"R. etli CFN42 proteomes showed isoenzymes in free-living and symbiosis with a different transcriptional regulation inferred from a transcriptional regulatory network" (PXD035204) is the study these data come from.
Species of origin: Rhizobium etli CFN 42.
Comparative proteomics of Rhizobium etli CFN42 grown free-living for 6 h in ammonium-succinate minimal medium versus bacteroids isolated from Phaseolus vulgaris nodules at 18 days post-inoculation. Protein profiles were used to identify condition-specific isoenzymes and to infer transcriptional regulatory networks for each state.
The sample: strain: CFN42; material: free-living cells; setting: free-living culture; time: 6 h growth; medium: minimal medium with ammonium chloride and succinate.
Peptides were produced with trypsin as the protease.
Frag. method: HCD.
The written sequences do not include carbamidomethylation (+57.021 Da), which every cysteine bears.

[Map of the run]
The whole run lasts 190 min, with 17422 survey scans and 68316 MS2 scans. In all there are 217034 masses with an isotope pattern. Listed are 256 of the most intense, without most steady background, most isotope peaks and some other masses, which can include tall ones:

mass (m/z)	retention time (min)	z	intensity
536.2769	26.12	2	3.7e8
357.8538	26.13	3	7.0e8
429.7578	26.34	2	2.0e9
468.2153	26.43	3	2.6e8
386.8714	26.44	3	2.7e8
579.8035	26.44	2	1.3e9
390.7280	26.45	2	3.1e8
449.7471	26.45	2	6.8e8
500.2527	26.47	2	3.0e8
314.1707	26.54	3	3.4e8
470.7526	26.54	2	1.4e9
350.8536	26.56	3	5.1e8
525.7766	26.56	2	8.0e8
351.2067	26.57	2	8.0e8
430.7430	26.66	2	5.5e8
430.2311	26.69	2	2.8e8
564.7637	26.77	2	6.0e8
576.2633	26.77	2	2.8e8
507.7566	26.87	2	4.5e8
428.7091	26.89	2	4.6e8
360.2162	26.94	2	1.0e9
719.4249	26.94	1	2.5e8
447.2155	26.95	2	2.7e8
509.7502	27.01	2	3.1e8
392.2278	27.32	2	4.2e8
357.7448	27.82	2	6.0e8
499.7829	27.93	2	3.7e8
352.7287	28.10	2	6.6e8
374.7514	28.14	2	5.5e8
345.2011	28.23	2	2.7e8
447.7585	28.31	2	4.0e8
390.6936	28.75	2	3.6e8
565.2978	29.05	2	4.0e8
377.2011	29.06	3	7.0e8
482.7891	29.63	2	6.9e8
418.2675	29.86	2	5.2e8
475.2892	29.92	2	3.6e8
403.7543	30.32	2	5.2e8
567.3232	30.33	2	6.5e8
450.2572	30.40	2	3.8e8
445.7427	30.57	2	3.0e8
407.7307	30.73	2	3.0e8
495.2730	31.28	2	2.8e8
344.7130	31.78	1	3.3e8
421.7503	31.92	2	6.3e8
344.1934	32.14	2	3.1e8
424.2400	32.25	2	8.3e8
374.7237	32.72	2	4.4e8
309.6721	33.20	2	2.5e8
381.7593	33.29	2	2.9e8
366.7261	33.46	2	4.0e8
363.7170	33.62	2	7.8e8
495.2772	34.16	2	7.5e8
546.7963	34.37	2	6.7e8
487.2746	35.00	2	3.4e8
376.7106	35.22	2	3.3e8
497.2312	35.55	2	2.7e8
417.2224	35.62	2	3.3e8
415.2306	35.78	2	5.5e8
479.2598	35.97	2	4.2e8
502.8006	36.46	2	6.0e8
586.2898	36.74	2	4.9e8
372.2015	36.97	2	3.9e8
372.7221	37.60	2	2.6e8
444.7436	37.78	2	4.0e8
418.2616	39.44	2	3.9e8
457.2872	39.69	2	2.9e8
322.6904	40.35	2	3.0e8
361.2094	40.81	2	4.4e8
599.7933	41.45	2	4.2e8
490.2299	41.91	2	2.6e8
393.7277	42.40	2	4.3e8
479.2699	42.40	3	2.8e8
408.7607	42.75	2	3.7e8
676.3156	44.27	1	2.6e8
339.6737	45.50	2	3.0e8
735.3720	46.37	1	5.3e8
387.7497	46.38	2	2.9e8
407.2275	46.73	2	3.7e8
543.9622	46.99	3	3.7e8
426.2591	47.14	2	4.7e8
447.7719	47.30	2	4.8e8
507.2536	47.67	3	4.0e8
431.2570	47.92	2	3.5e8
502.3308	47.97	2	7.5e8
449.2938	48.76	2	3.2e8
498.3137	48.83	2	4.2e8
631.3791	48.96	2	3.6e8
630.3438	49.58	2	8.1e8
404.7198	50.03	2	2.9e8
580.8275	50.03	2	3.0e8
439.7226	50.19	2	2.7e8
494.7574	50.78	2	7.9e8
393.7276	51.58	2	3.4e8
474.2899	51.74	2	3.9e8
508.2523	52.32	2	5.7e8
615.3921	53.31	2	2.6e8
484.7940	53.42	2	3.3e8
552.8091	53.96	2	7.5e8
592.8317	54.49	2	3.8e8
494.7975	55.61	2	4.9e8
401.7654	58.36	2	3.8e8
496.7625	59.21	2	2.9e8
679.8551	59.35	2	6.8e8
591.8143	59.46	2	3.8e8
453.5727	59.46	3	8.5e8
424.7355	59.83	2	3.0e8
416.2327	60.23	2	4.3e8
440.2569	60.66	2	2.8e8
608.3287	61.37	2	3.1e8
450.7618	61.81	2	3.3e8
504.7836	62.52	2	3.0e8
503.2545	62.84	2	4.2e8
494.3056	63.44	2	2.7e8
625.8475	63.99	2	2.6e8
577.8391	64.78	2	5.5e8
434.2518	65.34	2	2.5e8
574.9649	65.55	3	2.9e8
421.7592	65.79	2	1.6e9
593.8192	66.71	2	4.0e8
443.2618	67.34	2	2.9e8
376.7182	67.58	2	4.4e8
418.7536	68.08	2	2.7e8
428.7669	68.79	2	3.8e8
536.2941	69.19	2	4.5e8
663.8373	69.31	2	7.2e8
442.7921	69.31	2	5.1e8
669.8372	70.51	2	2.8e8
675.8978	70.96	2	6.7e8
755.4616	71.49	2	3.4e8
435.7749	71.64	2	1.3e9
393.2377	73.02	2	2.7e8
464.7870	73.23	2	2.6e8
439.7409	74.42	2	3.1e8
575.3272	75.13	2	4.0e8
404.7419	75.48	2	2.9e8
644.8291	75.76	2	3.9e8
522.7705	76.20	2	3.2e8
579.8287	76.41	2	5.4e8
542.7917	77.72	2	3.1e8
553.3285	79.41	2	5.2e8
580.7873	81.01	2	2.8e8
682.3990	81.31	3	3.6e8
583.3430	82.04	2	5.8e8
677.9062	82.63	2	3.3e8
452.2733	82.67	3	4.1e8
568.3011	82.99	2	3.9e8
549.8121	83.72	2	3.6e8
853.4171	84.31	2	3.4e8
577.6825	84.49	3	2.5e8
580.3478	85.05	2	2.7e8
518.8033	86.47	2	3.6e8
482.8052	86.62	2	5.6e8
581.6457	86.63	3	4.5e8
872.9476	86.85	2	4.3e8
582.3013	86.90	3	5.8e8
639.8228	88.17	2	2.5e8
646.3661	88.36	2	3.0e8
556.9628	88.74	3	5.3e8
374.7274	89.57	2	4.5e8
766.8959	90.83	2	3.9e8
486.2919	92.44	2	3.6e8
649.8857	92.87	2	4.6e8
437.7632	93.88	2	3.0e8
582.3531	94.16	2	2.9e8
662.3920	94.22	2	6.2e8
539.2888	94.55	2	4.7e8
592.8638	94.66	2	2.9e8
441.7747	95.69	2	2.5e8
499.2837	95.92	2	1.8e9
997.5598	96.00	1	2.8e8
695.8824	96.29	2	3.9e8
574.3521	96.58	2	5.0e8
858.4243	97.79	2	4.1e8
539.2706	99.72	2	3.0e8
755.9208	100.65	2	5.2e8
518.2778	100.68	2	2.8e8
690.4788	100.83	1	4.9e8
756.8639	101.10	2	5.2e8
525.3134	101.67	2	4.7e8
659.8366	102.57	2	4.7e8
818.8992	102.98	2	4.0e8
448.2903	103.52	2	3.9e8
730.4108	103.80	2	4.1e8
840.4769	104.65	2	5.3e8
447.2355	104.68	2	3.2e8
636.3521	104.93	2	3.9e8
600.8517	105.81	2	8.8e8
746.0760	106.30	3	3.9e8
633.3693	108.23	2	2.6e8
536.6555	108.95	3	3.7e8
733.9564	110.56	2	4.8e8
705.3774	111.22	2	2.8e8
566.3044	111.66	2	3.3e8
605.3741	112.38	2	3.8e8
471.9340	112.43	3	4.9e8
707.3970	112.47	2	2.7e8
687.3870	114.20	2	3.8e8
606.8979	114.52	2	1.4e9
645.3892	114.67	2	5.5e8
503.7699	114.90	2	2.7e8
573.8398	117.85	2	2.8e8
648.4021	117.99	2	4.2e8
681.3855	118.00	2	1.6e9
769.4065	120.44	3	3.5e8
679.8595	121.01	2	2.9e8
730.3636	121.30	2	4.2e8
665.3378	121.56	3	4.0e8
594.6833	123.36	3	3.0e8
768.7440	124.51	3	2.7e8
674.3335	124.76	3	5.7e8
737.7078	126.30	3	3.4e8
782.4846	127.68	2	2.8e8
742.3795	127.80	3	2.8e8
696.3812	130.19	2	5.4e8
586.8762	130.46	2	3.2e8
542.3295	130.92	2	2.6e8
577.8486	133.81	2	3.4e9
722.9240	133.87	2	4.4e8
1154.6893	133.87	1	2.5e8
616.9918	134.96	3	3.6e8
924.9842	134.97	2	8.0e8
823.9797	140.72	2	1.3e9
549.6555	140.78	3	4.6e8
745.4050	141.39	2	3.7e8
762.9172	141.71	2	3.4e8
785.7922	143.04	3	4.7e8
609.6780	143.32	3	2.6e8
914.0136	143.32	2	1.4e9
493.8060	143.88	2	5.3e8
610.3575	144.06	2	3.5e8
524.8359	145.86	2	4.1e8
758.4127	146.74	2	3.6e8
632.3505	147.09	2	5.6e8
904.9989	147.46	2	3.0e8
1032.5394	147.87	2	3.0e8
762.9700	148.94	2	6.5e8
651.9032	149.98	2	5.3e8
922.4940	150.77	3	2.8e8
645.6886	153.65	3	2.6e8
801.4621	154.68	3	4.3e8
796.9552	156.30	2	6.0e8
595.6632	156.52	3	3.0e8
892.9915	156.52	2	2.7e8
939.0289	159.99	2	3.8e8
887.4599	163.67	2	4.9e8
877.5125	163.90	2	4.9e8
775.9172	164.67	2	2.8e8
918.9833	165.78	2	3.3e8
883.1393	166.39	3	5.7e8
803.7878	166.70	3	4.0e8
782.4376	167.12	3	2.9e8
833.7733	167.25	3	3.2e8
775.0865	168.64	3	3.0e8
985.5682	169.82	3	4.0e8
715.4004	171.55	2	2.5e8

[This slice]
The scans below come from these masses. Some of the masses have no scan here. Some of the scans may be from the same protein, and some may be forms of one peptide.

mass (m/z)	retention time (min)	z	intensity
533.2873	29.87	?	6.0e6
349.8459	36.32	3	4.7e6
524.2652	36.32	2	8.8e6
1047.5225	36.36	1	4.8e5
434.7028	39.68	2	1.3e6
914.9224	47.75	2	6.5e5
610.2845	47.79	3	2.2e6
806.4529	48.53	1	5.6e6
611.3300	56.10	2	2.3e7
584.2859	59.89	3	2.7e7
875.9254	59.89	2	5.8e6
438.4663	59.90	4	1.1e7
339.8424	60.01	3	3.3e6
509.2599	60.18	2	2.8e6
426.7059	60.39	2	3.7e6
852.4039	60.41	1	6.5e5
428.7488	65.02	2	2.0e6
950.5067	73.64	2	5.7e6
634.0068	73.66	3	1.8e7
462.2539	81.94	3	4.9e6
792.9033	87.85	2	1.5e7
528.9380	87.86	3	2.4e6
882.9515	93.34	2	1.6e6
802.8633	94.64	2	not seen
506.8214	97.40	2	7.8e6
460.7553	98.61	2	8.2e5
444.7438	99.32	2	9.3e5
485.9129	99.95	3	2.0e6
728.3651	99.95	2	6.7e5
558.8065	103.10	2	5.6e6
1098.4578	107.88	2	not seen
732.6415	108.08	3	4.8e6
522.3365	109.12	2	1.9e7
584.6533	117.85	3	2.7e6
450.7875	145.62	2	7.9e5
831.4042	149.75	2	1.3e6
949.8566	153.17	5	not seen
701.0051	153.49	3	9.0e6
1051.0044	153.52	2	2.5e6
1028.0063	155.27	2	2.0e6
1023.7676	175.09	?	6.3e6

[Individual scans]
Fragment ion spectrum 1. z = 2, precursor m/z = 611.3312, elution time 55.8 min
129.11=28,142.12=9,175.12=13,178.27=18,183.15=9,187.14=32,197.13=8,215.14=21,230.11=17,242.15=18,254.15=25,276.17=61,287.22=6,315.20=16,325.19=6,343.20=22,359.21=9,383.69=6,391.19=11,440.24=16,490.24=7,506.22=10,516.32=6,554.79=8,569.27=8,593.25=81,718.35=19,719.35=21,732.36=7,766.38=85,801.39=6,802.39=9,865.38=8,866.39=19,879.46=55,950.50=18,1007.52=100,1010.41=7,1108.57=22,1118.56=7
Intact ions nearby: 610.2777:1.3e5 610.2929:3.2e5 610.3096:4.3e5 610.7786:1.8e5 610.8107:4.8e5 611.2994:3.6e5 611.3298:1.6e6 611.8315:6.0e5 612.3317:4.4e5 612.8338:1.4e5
Interpreted peaks: none made
Peptide candidates: no reliable match

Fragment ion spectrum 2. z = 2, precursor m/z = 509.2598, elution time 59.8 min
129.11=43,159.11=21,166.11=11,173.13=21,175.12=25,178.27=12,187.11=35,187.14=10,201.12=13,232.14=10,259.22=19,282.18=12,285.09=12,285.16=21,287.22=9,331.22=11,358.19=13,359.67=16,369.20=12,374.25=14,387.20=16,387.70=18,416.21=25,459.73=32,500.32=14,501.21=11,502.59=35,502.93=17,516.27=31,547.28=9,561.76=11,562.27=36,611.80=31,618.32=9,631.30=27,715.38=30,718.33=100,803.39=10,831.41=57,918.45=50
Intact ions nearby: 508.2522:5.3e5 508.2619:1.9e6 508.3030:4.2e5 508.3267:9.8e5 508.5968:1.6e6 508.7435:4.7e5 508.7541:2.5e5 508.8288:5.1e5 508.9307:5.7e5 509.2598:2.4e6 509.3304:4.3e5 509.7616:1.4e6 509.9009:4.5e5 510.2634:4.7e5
Interpreted peaks: 175.12: y(1) | 232.14: y(2) | 369.20: y(3) | 516.27: y(4) | 631.30: y(5) | 718.33: y(6) | 359.67: y(6)++ | 831.41: y(7) | 416.21: y(7)++ | 918.45: y(8) | 459.73: y(8)++ | 187.11: b(2) | 282.18: b(3)-H2O | 159.11: a(2) | 173.13: int SL-CO | 201.12: int SL
Peptide candidates: {"VSLSDFHGR": "firm"}

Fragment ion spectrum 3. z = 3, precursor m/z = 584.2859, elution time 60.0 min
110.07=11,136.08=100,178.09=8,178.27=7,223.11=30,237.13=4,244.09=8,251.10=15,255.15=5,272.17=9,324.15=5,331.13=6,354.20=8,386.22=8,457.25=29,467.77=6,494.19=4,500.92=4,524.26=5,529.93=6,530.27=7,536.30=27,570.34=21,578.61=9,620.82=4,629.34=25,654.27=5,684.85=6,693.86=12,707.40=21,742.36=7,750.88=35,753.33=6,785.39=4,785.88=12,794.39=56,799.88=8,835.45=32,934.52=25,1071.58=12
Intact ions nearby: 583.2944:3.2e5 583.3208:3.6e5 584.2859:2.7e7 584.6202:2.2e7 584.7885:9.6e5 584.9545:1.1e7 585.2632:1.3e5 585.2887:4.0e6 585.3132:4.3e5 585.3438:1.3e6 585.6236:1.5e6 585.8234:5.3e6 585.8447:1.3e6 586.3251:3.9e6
Interpreted peaks: 272.17: y(2) | 386.22: y(3) | 457.25: y(4) | 570.34: y(5) | 707.40: y(6) | 354.20: y(6)++ | 835.45: y(7) | 934.52: y(8) | 467.77: y(8)++ | 1071.58: y(9) | 536.30: y(9)++ | 629.34: y(10)++ | 693.86: y(11)++ | 750.88: y(12)++ | 500.92: y(12)+++ | 794.39: y(13)++ | 529.93: y(13)+++ | 251.10: b(2) | 494.19: b(4) | 255.15: y(2)-NH3 | 620.82: y(10)-NH3++ | 684.85: y(11)-H2O++ | 742.36: y(12)-NH3++ | 785.39: y(13)-H2O++ | 785.88: y(13)-NH3++ | 223.11: a(2) | 578.61: precursor-NH3+++ | 237.13: int HV | 244.09: int NE | 324.15: int WH | 331.13: int SNE | 110.07: immonium H | 136.08: immonium Y | 530.27: y(13)+++ iso1
Peptide candidates: {"YSNEWHVQHLANPR": "firm"}

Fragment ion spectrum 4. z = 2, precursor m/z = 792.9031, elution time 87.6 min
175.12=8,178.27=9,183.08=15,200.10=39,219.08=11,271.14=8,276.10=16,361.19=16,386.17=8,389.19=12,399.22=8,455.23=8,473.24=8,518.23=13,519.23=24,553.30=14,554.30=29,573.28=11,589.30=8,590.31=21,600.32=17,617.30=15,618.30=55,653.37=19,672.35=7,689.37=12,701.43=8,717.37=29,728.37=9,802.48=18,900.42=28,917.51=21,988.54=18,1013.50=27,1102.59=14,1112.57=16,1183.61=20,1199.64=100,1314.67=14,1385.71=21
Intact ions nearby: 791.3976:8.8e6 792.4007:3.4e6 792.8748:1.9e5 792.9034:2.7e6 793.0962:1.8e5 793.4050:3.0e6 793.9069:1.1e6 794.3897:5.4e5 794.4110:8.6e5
Interpreted peaks: 175.12: y(1) | 701.43: y(6) | 802.48: y(7) | 917.51: y(8) | 988.54: y(9) | 1102.59: y(10) | 1199.64: y(11) | 600.32: y(11)++ | 1314.67: y(12) | 1385.71: y(13) | 200.10: b(2) | 271.14: b(3) | 386.17: b(4) | 183.08: b(2)-NH3
Peptide candidates: {"AQADPNADTTALLQR": "firm"}

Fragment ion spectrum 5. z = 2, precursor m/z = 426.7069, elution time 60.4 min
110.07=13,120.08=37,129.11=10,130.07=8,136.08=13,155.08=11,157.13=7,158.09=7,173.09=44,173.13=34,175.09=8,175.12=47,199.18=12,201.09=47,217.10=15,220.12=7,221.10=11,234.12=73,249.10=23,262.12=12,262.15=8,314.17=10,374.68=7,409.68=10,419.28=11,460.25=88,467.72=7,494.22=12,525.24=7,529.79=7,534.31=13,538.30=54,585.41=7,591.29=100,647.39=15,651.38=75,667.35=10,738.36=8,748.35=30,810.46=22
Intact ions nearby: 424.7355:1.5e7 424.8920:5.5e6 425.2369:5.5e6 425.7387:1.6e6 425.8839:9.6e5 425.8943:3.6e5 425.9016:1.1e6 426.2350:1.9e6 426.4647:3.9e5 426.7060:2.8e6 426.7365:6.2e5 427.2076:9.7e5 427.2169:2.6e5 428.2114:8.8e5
Interpreted peaks: 175.12: y(1) | 460.25: y(4) | 591.29: y(5) | 738.36: y(6) | 262.12: b(2) | 158.09: y(1)-NH3 | 234.12: a(2) | 120.08: immonium F
Peptide candidates: {"NFMGVER": "firm"}

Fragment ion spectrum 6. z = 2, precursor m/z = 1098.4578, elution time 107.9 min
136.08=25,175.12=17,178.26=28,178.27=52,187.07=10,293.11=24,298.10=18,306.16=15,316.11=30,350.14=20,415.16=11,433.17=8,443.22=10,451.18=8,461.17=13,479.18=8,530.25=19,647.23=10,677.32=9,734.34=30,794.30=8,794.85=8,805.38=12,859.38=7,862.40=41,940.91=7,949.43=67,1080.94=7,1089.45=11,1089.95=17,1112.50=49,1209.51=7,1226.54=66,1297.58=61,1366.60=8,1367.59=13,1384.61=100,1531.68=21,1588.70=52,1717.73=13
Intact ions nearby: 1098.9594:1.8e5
Interpreted peaks: 175.12: y(1) | 306.16: y(2) | 443.22: y(3) | 530.25: y(4) | 677.32: y(5) | 734.34: y(6) | 805.38: y(7) | 862.40: y(8) | 949.43: y(9) | 1112.50: y(10) | 1226.54: y(11) | 1297.58: y(12) | 1384.61: y(13) | 1531.68: y(14) | 1588.70: y(15) | 794.85: y(15)++ | 1717.73: y(16) | 859.38: y(16)++ | 940.91: y(17)++ | 187.07: b(2) | 316.11: b(3) | 479.18: b(4) | 1209.51: y(11)-NH3 | 1366.60: y(13)-H2O | 1367.59: y(13)-NH3 | 298.10: b(3)-H2O | 461.17: b(4)-H2O | 647.23: b(6)-H2O | 794.30: b(7)-H2O | 451.18: a(4) | 1089.45: precursor-H2O++ | 1089.95: precursor-NH3++ | 293.11: int EY | 350.14: int GEY | 136.08: immonium Y
Peptide candidates: {"EGEYEGFSANYSGAGFSHMR": "firm"}

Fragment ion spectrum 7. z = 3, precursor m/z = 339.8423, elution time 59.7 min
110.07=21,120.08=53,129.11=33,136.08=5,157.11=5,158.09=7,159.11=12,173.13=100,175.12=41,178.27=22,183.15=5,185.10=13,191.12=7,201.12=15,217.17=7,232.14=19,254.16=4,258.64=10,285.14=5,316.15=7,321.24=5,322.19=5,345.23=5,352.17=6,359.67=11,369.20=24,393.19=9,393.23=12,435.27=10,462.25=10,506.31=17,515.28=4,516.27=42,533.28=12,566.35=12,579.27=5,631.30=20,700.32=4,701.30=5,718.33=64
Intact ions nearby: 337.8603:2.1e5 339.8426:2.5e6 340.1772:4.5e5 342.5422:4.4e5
Same neutral mass as scan 2, at another charge and at about the same time. Recurring here: that scan's y(1), y(2), y(3), y(4), y(5), y(6) and y(6)++.
Interpreted peaks: 175.12: y(1) | 232.14: y(2) | 369.20: y(3) | 185.10: y(3)++ | 516.27: y(4) | 258.64: y(4)++ | 631.30: y(5) | 316.15: y(5)++ | 718.33: y(6) | 359.67: y(6)++ | 157.11: y(1)-H2O | 158.09: y(1)-NH3 | 352.17: y(3)-NH3 | 700.32: y(6)-H2O | 701.30: y(6)-NH3 | 159.11: a(2) | 173.13: int SL-CO | 201.12: int SL | 285.14: int FH | 110.07: immonium H | 120.08: immonium F
Peptide candidates: {"VSLSDFHGR": "firm"}

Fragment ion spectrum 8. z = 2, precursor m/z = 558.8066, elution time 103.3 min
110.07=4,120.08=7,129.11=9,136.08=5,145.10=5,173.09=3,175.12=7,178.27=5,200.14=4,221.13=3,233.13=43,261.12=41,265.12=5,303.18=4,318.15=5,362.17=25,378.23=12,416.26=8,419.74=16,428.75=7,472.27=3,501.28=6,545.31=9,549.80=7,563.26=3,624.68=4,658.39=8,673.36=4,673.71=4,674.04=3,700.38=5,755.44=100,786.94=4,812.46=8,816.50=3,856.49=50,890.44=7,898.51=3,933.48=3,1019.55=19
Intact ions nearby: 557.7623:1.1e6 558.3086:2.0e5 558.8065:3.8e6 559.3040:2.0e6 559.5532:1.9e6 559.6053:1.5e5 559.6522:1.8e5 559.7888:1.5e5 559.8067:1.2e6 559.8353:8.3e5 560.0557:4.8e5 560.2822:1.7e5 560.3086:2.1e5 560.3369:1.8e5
Interpreted peaks: 175.12: y(1) | 303.18: y(3) | 416.26: y(4) | 545.31: y(5) | 658.39: y(6) | 755.44: y(7) | 378.23: y(7)++ | 856.49: y(8) | 428.75: y(8)++ | 1019.55: y(9) | 261.12: b(2) | 362.17: b(3) | 419.74: y(8)-H2O++ | 501.28: y(9)-H2O++ | 233.13: a(2) | 549.80: precursor-H2O++ | 265.12: int YT | 136.08: immonium Y
Peptide candidates: {"PYTPLELAGR": "firm"}

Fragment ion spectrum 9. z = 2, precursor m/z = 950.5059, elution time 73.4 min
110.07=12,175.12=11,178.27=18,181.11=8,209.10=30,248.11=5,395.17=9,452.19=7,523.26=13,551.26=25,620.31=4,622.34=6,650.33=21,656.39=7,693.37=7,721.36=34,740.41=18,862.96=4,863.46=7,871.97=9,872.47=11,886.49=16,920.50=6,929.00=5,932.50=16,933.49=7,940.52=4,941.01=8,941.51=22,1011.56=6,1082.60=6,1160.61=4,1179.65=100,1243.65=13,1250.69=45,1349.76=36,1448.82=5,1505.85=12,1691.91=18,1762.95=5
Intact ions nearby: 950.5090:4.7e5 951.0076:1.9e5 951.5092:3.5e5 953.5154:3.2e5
Interpreted peaks: 175.12: y(1) | 740.41: y(8) | 940.52: y(10) | 1011.56: y(11) | 1082.60: y(12) | 1179.65: y(13) | 1250.69: y(14) | 1349.76: y(15) | 1448.82: y(16) | 1505.85: y(17) | 1691.91: y(19) | 1762.95: y(20) | 209.10: b(2) | 395.17: b(4) | 452.19: b(5) | 551.26: b(6) | 650.33: b(7) | 721.36: b(8) | 1160.61: b(13) | 863.46: b(20)++ | 248.11: b(3)-H2O | 181.11: a(2) | 523.26: a(6) | 622.34: a(7) | 693.37: a(8) | 941.51: precursor-H2O++ | 110.07: immonium H
Peptide candidates: {"HAGEGVVAPAATVPATGAPAR": "firm"}

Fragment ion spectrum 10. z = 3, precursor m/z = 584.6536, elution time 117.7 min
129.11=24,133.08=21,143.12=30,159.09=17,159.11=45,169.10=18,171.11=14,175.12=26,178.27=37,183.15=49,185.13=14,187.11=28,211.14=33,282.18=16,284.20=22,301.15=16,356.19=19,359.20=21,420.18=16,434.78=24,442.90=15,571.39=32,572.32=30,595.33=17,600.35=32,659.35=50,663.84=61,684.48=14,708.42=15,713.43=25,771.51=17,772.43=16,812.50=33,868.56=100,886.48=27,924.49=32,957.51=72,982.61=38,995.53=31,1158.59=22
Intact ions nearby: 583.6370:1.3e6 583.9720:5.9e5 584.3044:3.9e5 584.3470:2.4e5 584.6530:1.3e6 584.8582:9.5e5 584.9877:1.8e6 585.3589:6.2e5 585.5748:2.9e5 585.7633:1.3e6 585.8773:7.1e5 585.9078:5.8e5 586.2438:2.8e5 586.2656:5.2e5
Interpreted peaks: 175.12: y(1) | 359.20: y(3) | 595.33: y(5) | 708.42: y(6) | 924.49: y(8) | 995.53: y(9) | 1158.59: y(10) | 663.84: y(12)++ | 171.11: b(2) | 284.20: b(3) | 143.12: a(2)
Peptide candidates: {"GLLAAPAYASEIHVSPR": "firm"}
Probably co-isolated: SVNPSILIVAR [z=2] - 187.11: b(2) | 301.15: b(3) | 571.39: y(5) | 684.48: y(6) | 771.51: y(7) | 868.56: y(8) | 982.61: y(9)

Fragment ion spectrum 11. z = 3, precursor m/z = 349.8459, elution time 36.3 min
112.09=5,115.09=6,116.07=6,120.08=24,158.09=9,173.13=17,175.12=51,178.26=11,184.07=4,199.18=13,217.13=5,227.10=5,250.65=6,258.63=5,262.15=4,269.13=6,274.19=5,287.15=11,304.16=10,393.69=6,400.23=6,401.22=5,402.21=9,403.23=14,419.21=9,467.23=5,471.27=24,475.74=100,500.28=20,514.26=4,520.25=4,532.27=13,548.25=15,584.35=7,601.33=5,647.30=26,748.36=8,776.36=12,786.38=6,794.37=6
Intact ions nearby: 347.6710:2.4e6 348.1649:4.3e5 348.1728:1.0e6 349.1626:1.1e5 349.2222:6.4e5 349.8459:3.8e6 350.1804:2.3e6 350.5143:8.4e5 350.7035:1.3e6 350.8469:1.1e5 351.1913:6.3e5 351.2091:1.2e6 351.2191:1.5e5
Interpreted peaks: 175.12: y(1) | 304.16: y(2) | 403.23: y(3) | 532.27: y(4) | 647.30: y(5) | 402.21: y(6)++ | 475.74: y(7)++ | 258.63: b(4)++ | 158.09: y(1)-NH3 | 514.26: y(4)-H2O | 786.38: y(6)-NH3 | 393.69: y(6)-NH3++ | 467.23: y(7)-NH3++ | 217.13: a(2) | 419.21: int FRD | 548.25: int FRDE | 112.09: immonium R-NH3 | 120.08: immonium F
Peptide candidates: {"PFRDEVER": "firm"}

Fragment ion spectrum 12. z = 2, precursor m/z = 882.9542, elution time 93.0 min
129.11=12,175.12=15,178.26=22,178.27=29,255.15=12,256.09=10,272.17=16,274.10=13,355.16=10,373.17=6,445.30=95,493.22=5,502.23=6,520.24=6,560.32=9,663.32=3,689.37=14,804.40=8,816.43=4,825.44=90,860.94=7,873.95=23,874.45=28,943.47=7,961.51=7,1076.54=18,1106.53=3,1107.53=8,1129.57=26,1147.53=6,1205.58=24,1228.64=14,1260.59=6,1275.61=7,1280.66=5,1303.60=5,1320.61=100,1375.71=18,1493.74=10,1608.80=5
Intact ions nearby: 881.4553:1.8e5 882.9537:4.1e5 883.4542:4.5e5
Interpreted peaks: none made
Peptide candidates: unidentified

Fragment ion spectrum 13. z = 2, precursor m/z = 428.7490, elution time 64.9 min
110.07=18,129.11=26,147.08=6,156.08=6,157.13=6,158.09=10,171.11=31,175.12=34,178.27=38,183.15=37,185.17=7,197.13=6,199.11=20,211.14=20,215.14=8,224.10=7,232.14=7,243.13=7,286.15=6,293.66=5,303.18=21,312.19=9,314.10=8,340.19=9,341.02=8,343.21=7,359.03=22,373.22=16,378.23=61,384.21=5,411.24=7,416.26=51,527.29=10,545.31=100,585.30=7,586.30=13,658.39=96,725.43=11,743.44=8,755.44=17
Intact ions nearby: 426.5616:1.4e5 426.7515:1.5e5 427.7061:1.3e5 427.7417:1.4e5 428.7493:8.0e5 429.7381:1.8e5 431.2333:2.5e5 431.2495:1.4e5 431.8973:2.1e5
Relative to scan 8, this peptide measures about 260.12 Da lighter. Shared peaks include that scan's y(1), y(3), y(4), y(5), y(6), y(7) and y(7)++.
Interpreted peaks: 175.12: y(1) | 232.14: y(2) | 303.18: y(3) | 416.26: y(4) | 545.31: y(5) | 658.39: y(6) | 755.44: y(7) | 378.23: y(7)++ | 199.11: b(2) | 312.19: b(3) | 158.09: y(1)-NH3 | 286.15: y(3)-NH3 | 527.29: y(5)-H2O | 171.11: a(2) | 183.15: int PL-CO | 211.14: int PL | 215.14: int LE-CO | 243.13: int LE | 340.19: int PLE
Peptide candidates: {"TPLELAGR": "firm"}

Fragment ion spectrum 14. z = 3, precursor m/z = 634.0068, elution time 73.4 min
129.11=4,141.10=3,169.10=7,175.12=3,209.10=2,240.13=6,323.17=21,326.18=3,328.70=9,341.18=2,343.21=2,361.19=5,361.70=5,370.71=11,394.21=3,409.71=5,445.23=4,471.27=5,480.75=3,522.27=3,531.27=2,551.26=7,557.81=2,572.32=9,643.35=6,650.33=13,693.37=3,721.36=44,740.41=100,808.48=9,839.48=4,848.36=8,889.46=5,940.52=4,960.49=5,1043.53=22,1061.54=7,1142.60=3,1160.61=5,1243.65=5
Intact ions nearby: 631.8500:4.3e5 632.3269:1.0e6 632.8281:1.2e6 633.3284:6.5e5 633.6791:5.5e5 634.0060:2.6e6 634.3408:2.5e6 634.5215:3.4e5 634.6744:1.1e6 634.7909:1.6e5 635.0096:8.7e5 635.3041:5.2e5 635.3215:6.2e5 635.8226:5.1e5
The same neutral mass as scan 9, at another charge and at about the same time. The peaks in common include scan 9's b(2), b(6), b(7), b(8), b(13), y(1), y(8) and y(10).
Interpreted peaks: 175.12: y(1) | 343.21: y(3) | 471.27: y(5) | 572.32: y(6) | 643.35: y(7) | 740.41: y(8) | 370.71: y(8)++ | 839.48: y(9) | 940.52: y(10) | 209.10: b(2) | 551.26: b(6) | 650.33: b(7) | 721.36: b(8) | 361.19: b(8)++ | 409.71: b(9)++ | 889.46: b(10) | 445.23: b(10)++ | 960.49: b(11) | 480.75: b(11)++ | 1061.54: b(12) | 531.27: b(12)++ | 1160.61: b(13) | 326.18: y(3)-NH3 | 361.70: y(8)-H2O++ | 1043.53: b(12)-H2O | 522.27: b(12)-H2O++ | 1142.60: b(13)-H2O | 693.37: a(8) | 141.10: int AP-CO | 169.10: int AP | 240.13: int APA | 341.18: int PAAT
Peptide candidates: {"HAGEGVVAPAATVPATGAPAR": "firm"}

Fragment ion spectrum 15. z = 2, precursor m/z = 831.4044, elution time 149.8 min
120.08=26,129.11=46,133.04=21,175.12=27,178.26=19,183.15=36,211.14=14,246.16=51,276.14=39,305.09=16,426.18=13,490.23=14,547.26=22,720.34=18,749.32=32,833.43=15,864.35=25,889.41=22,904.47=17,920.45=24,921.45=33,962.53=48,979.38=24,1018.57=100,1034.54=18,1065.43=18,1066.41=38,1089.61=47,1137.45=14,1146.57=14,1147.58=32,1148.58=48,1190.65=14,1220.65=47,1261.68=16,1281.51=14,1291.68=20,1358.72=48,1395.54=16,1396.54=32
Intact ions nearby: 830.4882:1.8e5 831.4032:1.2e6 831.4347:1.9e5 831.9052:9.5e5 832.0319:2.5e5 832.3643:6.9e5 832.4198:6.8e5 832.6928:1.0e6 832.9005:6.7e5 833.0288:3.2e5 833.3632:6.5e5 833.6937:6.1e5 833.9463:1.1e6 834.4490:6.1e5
Interpreted peaks: 175.12: y(1) | 920.45: y(8) | 1147.58: y(10) | 305.09: b(3) | 133.04: immonium C(cam)
Peptide candidates: {"SGCPINLTMEVLGDR": "good"}

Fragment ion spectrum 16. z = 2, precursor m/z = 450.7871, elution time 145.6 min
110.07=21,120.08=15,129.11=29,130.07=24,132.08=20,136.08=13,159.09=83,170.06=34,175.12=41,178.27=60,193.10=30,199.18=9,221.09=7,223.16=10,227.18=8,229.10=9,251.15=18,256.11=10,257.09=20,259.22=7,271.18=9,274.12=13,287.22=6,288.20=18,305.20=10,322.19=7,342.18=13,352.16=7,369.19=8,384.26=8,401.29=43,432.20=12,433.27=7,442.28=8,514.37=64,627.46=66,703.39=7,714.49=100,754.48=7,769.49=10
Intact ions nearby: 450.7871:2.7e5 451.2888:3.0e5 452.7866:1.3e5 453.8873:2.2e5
Interpreted peaks: 175.12: y(1) | 288.20: y(2) | 401.29: y(3) | 514.37: y(4) | 627.46: y(5) | 714.49: y(6) | 274.12: b(2) | 271.18: y(2)-NH3 | 384.26: y(3)-NH3 | 256.11: b(2)-H2O | 369.19: b(3)-H2O | 442.28: precursor-NH3++ | 199.18: int LI-CO | 227.18: int LI | 159.09: immonium W
Peptide candidates: {"WSLIIIR": "fair", "WSILILR": "speculative"}
The I/L forms fit the peaks equally well.

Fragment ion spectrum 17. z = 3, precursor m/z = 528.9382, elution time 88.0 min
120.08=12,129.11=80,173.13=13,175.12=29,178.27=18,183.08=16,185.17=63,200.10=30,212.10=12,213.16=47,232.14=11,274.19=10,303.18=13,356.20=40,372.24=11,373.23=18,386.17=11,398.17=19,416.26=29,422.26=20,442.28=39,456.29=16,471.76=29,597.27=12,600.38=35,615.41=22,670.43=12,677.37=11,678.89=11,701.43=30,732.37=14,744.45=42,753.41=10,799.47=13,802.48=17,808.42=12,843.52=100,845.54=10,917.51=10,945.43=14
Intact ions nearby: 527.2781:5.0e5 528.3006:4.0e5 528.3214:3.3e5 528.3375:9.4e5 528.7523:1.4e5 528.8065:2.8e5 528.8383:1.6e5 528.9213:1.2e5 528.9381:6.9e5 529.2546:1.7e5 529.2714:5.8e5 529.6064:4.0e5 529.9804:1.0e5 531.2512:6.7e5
Same neutral mass as scan 4, at another charge and at about the same time. Shared peaks include scan 4's b(2), b(4), y(1), y(6), y(7) and y(8).
Interpreted peaks: 175.12: y(1) | 303.18: y(2) | 416.26: y(3) | 600.38: y(5) | 701.43: y(6) | 802.48: y(7) | 917.51: y(8) | 200.10: b(2) | 386.17: b(4) | 597.27: b(6) | 183.08: b(2)-NH3 | 398.17: int ADPN
Peptide candidates: {"AQADPNADTTALLQR": "firm"}

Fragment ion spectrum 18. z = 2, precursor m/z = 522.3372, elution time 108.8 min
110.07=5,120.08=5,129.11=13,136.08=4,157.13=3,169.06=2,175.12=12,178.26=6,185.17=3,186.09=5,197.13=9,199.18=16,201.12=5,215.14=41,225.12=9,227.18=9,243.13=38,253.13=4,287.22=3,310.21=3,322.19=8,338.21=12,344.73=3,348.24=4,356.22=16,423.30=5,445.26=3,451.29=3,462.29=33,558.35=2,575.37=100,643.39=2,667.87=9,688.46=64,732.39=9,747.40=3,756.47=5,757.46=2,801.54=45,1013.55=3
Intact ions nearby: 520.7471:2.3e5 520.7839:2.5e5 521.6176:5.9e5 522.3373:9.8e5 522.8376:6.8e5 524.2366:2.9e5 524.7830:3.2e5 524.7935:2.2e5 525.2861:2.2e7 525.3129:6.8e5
Interpreted peaks: none made
Peptide candidates: no reliable match

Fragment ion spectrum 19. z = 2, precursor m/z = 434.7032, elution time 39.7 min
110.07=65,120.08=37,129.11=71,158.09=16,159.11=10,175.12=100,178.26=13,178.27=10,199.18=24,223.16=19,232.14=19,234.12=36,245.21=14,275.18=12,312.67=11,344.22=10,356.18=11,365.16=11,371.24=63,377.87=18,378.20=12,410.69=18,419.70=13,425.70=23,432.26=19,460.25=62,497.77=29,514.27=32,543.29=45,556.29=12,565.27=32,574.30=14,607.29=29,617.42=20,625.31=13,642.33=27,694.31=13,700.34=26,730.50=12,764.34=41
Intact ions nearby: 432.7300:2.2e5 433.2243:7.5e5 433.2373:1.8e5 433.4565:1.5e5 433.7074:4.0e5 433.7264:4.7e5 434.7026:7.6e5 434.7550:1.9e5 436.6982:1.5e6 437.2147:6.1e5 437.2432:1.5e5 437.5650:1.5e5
Relative to scan 5, this peptide measures about 15.99 Da heavier. Recurring here: that scan's y(1) and y(4). Shifted by that mass: that scan's y(5) to 607.29.
Interpreted peaks: 175.12: y(1) | 460.25: y(4) | 607.29: y(5) | 158.09: y(1)-NH3 | 543.29: y(5)-CH4SO | 234.12: a(2) | 425.70: precursor-H2O++ | 120.08: immonium F
Peptide candidates: {"NFM(ox)GVER": "good"}

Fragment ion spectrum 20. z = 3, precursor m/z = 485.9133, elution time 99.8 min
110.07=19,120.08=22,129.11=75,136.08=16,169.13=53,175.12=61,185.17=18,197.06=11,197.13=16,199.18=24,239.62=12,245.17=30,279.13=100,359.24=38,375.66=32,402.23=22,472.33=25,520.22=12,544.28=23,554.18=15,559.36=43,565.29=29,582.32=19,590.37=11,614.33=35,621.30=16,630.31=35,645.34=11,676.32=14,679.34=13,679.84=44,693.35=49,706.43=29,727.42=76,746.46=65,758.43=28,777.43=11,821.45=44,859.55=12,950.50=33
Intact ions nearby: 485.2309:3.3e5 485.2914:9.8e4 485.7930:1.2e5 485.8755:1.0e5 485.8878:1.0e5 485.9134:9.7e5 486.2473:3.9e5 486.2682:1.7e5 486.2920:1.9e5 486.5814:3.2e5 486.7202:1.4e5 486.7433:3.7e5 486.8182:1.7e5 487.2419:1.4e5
Interpreted peaks: 175.12: y(1) | 359.24: y(3) | 472.33: y(4) | 559.36: y(5) | 706.43: y(6) | 821.45: y(7) | 950.50: y(8) | 544.28: y(9)++ | 630.31: y(11)++ | 679.84: y(12)++ | 197.13: b(2) | 375.66: b(7)++ | 402.23: y(7)-H2O++ | 621.30: y(11)-H2O++ | 169.13: a(2) | 110.07: immonium H | 120.08: immonium F
Peptide candidates: {"PVGDHEDFSLALR": "firm"}

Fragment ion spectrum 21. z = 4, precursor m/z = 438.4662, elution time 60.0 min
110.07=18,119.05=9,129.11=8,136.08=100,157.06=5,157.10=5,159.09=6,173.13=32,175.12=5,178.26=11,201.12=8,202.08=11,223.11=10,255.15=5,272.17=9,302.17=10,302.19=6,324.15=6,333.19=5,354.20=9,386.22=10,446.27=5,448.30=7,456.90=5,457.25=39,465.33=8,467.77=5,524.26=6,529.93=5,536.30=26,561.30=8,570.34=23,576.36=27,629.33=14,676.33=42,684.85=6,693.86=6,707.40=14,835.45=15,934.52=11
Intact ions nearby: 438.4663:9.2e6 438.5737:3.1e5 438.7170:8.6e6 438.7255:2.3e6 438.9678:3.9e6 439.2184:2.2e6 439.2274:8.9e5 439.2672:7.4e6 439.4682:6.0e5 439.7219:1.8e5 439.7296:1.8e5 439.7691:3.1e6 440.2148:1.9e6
Same neutral mass as scan 3, in a different charge state and at about the same time. Shared peaks include that scan's y(6)++, y(7), y(8), y(8)++, y(9)++, y(10)++, y(11)++ and y(13)+++.
Interpreted peaks: 175.12: y(1) | 272.17: y(2) | 386.22: y(3) | 457.25: y(4) | 570.34: y(5) | 707.40: y(6) | 354.20: y(6)++ | 835.45: y(7) | 934.52: y(8) | 467.77: y(8)++ | 536.30: y(9)++ | 629.33: y(10)++ | 693.86: y(11)++ | 529.93: y(13)+++ | 255.15: y(2)-NH3 | 684.85: y(11)-H2O++ | 223.11: a(2) | 202.08: int SN | 324.15: int WH | 110.07: immonium H | 136.08: immonium Y | 159.09: immonium W
Peptide candidates: {"YSNEWHVQHLANPR": "firm"}

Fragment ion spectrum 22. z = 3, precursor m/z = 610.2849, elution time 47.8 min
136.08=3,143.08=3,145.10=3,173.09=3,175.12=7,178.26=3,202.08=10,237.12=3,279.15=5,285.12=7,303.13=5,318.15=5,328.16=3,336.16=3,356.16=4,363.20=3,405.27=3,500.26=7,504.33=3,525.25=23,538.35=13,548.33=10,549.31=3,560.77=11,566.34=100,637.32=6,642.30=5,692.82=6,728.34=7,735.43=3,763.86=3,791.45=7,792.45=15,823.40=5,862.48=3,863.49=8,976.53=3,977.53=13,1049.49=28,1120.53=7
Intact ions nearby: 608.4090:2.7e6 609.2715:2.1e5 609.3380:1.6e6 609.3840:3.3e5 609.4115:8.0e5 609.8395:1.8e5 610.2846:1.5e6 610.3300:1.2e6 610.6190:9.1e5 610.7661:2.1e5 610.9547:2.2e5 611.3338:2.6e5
Interpreted peaks: 175.12: y(1) | 363.20: y(3) | 500.26: y(4) | 637.32: y(5) | 823.40: y(6) | 1049.49: y(8) | 525.25: y(8)++ | 1120.53: y(9) | 560.77: y(9)++ | 642.30: y(10)++ | 692.82: y(11)++ | 728.34: y(12)++ | 763.86: y(13)++ | 202.08: b(2) | 303.13: b(3) | 285.12: b(3)-H2O | 356.16: b(4)-H2O | 143.08: int AA | 145.10: int TA-CO | 173.09: int TA | 318.15: int ATY-H2O | 336.16: int ATY | 136.08: immonium Y
Peptide candidates: {"SNTAATYAPEWHHSTR": "firm"}

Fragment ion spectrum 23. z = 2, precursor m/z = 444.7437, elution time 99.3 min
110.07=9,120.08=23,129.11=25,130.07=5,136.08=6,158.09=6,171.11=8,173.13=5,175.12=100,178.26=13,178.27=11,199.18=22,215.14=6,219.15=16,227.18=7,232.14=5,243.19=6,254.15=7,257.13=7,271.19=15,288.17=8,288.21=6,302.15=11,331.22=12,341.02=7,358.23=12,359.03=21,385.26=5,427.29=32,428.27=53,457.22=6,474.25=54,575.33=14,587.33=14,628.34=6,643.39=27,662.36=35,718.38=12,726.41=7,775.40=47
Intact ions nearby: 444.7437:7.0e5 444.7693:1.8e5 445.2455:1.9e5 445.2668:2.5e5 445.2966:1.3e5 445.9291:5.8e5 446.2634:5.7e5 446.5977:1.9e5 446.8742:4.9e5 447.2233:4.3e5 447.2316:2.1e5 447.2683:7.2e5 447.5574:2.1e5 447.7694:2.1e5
Interpreted peaks: 175.12: y(1) | 474.25: y(4) | 587.33: y(5) | 718.38: y(6) | 775.40: y(7) | 171.11: b(2) | 302.15: b(3) | 158.09: y(1)-NH3 | 457.22: y(4)-NH3
Peptide candidates: {"IGMLPAMR": "firm"}

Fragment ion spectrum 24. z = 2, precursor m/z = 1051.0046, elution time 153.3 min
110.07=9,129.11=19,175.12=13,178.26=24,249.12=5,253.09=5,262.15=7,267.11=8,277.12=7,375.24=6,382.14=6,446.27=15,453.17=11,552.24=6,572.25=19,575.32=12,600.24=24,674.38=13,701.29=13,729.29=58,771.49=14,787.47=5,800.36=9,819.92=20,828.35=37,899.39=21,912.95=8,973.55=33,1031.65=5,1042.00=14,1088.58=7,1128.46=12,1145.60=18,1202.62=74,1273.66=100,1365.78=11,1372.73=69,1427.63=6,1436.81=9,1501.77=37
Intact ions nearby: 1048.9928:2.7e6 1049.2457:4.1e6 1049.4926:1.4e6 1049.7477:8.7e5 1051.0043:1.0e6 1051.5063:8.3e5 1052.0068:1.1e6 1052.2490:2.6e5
Interpreted peaks: 175.12: y(1) | 262.15: y(2) | 375.24: y(3) | 446.27: y(4) | 575.32: y(5) | 674.38: y(6) | 787.47: y(7) | 973.55: y(8) | 1088.58: y(9) | 1145.60: y(10) | 1202.62: y(11) | 1273.66: y(12) | 1372.73: y(13) | 1501.77: y(14) | 819.92: y(15)++ | 912.95: y(17)++ | 277.12: b(2) | 600.24: b(5) | 729.29: b(6) | 828.35: b(7) | 899.39: b(8) | 1128.46: b(11) | 1427.63: b(13) | 249.12: a(2) | 572.25: a(5) | 701.29: a(6) | 800.36: a(7) | 1042.00: precursor-H2O++ | 253.09: int DH | 267.11: int HE | 382.14: int DHE | 453.17: int EADH | 110.07: immonium H
Peptide candidates: {"FEADHEVAGGDWIVEAISR": "firm"}

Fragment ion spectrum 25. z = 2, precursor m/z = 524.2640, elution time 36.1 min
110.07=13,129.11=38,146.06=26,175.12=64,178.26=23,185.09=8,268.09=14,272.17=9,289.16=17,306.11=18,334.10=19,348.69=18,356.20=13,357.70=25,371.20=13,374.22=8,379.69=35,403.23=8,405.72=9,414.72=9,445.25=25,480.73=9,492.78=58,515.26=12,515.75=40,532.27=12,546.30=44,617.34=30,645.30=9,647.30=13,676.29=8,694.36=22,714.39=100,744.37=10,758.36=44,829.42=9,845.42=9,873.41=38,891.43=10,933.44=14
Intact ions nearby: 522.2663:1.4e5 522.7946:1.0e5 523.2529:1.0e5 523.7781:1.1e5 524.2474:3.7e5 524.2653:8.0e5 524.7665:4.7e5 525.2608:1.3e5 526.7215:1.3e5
The same neutral mass as scan 11, in a different charge state and at about the same time. The peaks in common include that scan's y(1), y(3), y(4) and y(5).
Interpreted peaks: 175.12: y(1) | 403.23: y(3) | 532.27: y(4) | 647.30: y(5) | 645.30: b(5) | 744.37: b(6) | 873.41: b(7) | 933.44: y(7)-NH3 | 845.42: a(7) | 515.26: precursor-H2O++ | 515.75: precursor-NH3++
Peptide candidates: {"PFRDEVER": "firm"}

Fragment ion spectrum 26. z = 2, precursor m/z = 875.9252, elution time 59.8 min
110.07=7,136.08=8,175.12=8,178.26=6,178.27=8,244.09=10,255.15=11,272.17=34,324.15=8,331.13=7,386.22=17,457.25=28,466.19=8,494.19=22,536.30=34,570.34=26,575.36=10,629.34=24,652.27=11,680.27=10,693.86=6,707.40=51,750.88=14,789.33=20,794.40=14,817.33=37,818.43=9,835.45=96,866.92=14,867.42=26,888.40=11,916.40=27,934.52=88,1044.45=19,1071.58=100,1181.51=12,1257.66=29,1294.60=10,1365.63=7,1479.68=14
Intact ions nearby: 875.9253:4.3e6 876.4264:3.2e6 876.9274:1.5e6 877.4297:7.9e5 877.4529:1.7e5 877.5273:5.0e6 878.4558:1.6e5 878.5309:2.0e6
The same neutral mass as scan 3, at another charge and at about the same time. Shared peaks include that scan's y(7), y(8), y(9), y(9)++, y(10)++, y(11)++, y(12)++ and y(13)++.
Interpreted peaks: 175.12: y(1) | 272.17: y(2) | 386.22: y(3) | 457.25: y(4) | 570.34: y(5) | 707.40: y(6) | 835.45: y(7) | 934.52: y(8) | 1071.58: y(9) | 536.30: y(9)++ | 1257.66: y(10) | 629.34: y(10)++ | 693.86: y(11)++ | 750.88: y(12)++ | 794.40: y(13)++ | 494.19: b(4) | 680.27: b(5) | 817.33: b(6) | 916.40: b(7) | 1044.45: b(8) | 1181.51: b(9) | 1294.60: b(10) | 1365.63: b(11) | 1479.68: b(12) | 255.15: y(2)-NH3 | 818.43: y(7)-NH3 | 466.19: a(4) | 652.27: a(5) | 789.33: a(6) | 888.40: a(7) | 866.92: precursor-H2O++ | 867.42: precursor-NH3++ | 244.09: int NE | 324.15: int WH | 331.13: int SNE | 110.07: immonium H | 136.08: immonium Y
Peptide candidates: {"YSNEWHVQHLANPR": "firm"}

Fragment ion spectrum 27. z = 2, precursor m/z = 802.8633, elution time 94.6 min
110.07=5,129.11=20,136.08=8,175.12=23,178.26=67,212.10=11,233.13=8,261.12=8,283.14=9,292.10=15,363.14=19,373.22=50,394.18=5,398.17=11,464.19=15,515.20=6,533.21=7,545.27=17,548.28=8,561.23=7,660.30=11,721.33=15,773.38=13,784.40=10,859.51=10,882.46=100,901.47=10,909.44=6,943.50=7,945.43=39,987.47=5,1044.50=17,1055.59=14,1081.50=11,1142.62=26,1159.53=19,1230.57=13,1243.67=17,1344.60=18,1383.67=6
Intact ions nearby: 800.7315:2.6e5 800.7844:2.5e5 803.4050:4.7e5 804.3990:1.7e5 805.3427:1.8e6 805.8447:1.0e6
Interpreted peaks: 175.12: y(1) | 373.22: y(3) | 545.27: y(5) | 773.38: y(7) | 1044.50: y(10) | 1159.53: y(11) | 1230.57: y(12) | 1344.60: y(13) | 721.33: y(14)++ | 261.12: b(2) | 561.23: b(5) | 660.30: b(6) | 945.43: b(9) | 233.13: a(2) | 283.14: int PNA | 398.17: int PNAN(deam) | 136.08: immonium Y
Peptide candidates: {"YPNAN(deam)VGDLDGDPTR": "firm"}

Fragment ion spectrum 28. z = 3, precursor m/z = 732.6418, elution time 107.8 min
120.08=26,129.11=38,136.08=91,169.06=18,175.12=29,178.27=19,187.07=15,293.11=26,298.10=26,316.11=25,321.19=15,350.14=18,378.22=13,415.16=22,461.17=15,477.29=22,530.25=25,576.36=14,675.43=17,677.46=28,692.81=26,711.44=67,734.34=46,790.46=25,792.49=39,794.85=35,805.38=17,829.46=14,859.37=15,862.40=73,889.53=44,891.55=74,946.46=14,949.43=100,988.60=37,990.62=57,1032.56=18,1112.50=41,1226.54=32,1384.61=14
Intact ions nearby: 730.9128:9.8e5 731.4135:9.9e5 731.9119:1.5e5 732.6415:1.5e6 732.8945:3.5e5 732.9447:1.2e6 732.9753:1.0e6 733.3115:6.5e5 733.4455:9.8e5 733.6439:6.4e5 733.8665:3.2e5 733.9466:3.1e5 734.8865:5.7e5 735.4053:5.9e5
The same neutral mass as scan 6, in a different charge state and at about the same time. Recurring here: that scan's y(7), y(8), y(9), y(10), y(11), y(13), y(15)++ and y(16)++.
Interpreted peaks: 175.12: y(1) | 530.25: y(4) | 734.34: y(6) | 805.38: y(7) | 862.40: y(8) | 949.43: y(9) | 1112.50: y(10) | 1226.54: y(11) | 1384.61: y(13) | 692.81: y(13)++ | 794.85: y(15)++ | 859.37: y(16)++ | 187.07: b(2) | 316.11: b(3) | 169.06: b(2)-H2O | 298.10: b(3)-H2O | 461.17: b(4)-H2O | 293.11: int EY | 350.14: int GEY | 120.08: immonium F | 136.08: immonium Y
Peptide candidates: {"EGEYEGFSANYSGAGFSHMR": "firm"}

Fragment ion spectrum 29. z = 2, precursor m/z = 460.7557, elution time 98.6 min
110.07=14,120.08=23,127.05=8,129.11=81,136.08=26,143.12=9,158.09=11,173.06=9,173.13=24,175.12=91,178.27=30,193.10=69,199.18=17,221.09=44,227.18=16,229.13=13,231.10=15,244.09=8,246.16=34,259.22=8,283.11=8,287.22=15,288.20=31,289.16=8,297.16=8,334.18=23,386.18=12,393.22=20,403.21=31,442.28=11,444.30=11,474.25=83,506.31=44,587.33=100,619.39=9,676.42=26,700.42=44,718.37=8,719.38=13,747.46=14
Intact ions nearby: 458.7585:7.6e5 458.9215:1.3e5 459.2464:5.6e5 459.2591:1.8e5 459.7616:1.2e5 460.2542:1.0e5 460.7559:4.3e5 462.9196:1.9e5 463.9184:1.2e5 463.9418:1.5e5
Interpreted peaks: 175.12: y(1) | 403.21: y(3) | 474.25: y(4) | 587.33: y(5) | 700.42: y(6) | 221.09: b(2) | 334.18: b(3) | 158.09: y(1)-NH3 | 386.18: y(3)-NH3 | 193.10: a(2) | 199.18: int LL-CO | 227.18: int LL | 136.08: immonium Y
Peptide candidates: {"GYLLAPMR": "firm"}

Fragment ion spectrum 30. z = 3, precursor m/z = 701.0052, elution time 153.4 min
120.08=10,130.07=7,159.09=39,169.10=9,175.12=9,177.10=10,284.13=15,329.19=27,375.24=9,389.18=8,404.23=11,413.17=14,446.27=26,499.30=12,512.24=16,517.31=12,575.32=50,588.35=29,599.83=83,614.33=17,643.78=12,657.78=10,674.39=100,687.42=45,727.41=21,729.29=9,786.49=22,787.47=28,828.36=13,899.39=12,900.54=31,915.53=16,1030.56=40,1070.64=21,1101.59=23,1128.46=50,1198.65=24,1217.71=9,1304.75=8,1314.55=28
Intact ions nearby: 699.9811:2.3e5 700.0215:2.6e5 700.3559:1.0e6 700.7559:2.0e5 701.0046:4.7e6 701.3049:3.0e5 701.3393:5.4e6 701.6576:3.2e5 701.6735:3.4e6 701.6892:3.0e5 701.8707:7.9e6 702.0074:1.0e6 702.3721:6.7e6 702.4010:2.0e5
Same neutral mass as scan 24, in a different charge state and at about the same time. Recurring here: that scan's b(8), b(11), y(1), y(3), y(4), y(5), y(6) and y(7).
Interpreted peaks: 175.12: y(1) | 375.24: y(3) | 446.27: y(4) | 575.32: y(5) | 674.39: y(6) | 787.47: y(7) | 729.29: b(6) | 828.36: b(7) | 899.39: b(8) | 1128.46: b(11) | 1314.55: b(12) | 657.78: b(12)++ | 120.08: immonium F | 159.09: immonium W
Peptide candidates: {"FEADHEVAGGDWIVEAISR": "firm"}
Probably co-isolated: GFPADEVVALASAR [z=2] - 404.23: y(4) | 517.31: y(5) | 588.35: y(6) | 687.42: y(7) | 786.49: y(8) | 915.53: y(9) | 1030.56: y(10) | 1101.59: y(11) | 1198.65: y(12)

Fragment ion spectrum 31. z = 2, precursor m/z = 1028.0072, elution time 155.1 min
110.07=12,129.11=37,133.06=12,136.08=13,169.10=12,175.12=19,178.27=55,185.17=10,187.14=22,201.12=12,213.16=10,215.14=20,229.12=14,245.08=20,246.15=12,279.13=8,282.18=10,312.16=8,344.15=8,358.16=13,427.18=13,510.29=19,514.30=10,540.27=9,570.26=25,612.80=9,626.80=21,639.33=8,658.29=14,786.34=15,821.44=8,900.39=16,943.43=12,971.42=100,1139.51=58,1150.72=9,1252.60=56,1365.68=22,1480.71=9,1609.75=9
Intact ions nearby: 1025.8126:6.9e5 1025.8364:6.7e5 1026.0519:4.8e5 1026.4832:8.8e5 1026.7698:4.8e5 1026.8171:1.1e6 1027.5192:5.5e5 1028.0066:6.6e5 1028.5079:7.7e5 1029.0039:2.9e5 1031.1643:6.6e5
Interpreted peaks: 133.06: y(1) | 246.15: y(2) | 658.29: b(5) | 786.34: b(6) | 900.39: b(8) | 971.42: b(9) | 1139.51: b(11) | 570.26: b(11)++ | 1252.60: b(12) | 626.80: b(12)++ | 1365.68: b(13) | 1480.71: b(14) | 1609.75: b(15) | 229.12: y(2)-NH3 | 943.43: a(9) | 169.10: int AP | 187.14: int TL-CO | 201.12: int VT | 215.14: int TL | 245.08: int DE | 282.18: int PAI | 344.15: int DEV | 358.16: int IDE | 510.29: int PAIID | 639.33: int PAIIDE | 110.07: immonium H | 136.08: immonium Y
Peptide candidates: {"YDIHEQGGAPAIIDEVTLN": "firm"}

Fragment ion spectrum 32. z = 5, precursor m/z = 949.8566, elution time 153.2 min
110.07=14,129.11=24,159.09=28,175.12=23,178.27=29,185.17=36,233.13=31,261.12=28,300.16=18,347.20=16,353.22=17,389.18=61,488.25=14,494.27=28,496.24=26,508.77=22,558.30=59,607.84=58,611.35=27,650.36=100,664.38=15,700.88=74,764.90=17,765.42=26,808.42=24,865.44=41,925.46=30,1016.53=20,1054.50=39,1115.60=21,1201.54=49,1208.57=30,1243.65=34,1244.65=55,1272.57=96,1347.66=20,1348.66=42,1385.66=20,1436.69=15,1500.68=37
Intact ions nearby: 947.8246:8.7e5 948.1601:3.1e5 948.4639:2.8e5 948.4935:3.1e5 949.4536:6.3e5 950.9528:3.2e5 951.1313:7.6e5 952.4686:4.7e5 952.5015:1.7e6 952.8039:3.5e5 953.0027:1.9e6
Interpreted peaks: none made
Peptide candidates: unknown

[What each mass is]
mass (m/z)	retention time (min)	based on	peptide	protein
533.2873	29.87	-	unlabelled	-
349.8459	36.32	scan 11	PFRDEVER	Cytochrome C oxidase, fixO chain protein (Q8KLH6)
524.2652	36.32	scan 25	PFRDEVER	Cytochrome C oxidase, fixO chain protein (Q8KLH6)
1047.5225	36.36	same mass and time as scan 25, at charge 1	PFRDEVER	Cytochrome C oxidase, fixO chain protein (Q8KLH6)
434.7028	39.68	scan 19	NFM(ox)GVER	bcp
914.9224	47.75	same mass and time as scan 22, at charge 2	SNTAATYAPEWHHSTR	cyoA
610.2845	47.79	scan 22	SNTAATYAPEWHHSTR	cyoA
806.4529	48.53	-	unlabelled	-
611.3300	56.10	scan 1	unlabelled	-
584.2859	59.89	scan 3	YSNEWHVQHLANPR	Cytochrome C oxidase, fixO chain protein (Q8KLH6)
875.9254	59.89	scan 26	YSNEWHVQHLANPR	Cytochrome C oxidase, fixO chain protein (Q8KLH6)
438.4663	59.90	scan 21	YSNEWHVQHLANPR	Cytochrome C oxidase, fixO chain protein (Q8KLH6)
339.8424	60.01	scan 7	VSLSDFHGR	bcp
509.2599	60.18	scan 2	VSLSDFHGR	bcp
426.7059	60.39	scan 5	NFMGVER	bcp
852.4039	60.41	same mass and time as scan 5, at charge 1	NFMGVER	bcp
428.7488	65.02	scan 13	TPLELAGR	Cytochrome C oxidase, fixO chain protein (Q8KLH6)
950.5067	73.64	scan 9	HAGEGVVAPAATVPATGAPAR	cyoA
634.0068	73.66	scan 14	HAGEGVVAPAATVPATGAPAR	cyoA
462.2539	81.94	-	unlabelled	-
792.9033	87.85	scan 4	AQADPNADTTALLQR	a variant or close relative of Cytochrome C oxidase, fixO chain protein (Q8KLH6)
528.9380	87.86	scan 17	AQADPNADTTALLQR	a variant or close relative of Cytochrome C oxidase, fixO chain protein (Q8KLH6)
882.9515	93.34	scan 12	unlabelled	-
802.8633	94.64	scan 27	YPNAN(deam)VGDLDGDPTR	Cytochrome C oxidase, fixO chain protein (Q8KLH6)
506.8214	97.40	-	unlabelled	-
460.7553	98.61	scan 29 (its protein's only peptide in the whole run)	GYLLAPMR	Oxidoreductase protein (Q2KC80) (rests on one peptide)
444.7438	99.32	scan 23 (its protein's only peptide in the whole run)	IGMLPAMR	Probable glycosyltransferase protein (Q2K9X4) (rests on one peptide)
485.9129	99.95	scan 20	PVGDHEDFSLALR	fixHf
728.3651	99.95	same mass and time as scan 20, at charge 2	PVGDHEDFSLALR	fixHf
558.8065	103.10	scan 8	PYTPLELAGR	Cytochrome C oxidase, fixO chain protein (Q8KLH6)
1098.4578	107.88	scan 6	EGEYEGFSANYSGAGFSHMR	cyoA
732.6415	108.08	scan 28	EGEYEGFSANYSGAGFSHMR	cyoA
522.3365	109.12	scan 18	unlabelled	-
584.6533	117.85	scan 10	GLLAAPAYASEIHVSPR	Probable pyrroline-5-carboxylate reductase protein (Q2JYL6)
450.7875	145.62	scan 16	WSLIIIR (I or L uncertain)	Hypothetical conserved protein (Q2K734)
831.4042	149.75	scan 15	SGCPINLTMEVLGDR	Hypothetical conserved protein (Q2K734)
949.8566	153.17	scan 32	unlabelled	-
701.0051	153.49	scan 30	FEADHEVAGGDWIVEAISR	fixHf
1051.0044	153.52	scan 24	FEADHEVAGGDWIVEAISR	fixHf
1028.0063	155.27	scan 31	YDIHEQGGAPAIIDEVTLN	fixHf
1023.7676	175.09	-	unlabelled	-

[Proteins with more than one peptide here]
- Scans 2, 5, 7 and 19: 2 peptides of thioredoxin-dependent peroxiredoxin (bcp, Q2K7Z4). These scans cover residues 23-31 and 115-121 of its 157 residues.
- Scans 3, 4, 8, 11, 13, 17, 21, 25, 26 and 27: 6 peptides of Cytochrome C oxidase, fixO chain protein (RHE_PD00295, Q8KLH6) or of its close relatives.
- Scans 6, 9, 14, 22 and 28: 3 peptides of Ubiquinol oxidase polypeptide II (cyoA, Q2K023). These scans cover residues 46-61, 183-202 and 299-319 of its 371 residues.
- Scans 15 and 16: 2 peptides of Hypothetical conserved protein (RHE_CH02578, Q2K734). These scans cover residues 7-28 of its 173 residues.
- Scans 20, 24, 30 and 31: 3 peptides of Cation pump membrane (Nitrogen fixation)protein (fixHf, Q2JYE5). These scans cover residues 81-99, 103-115 and 122-140 of its 160 residues.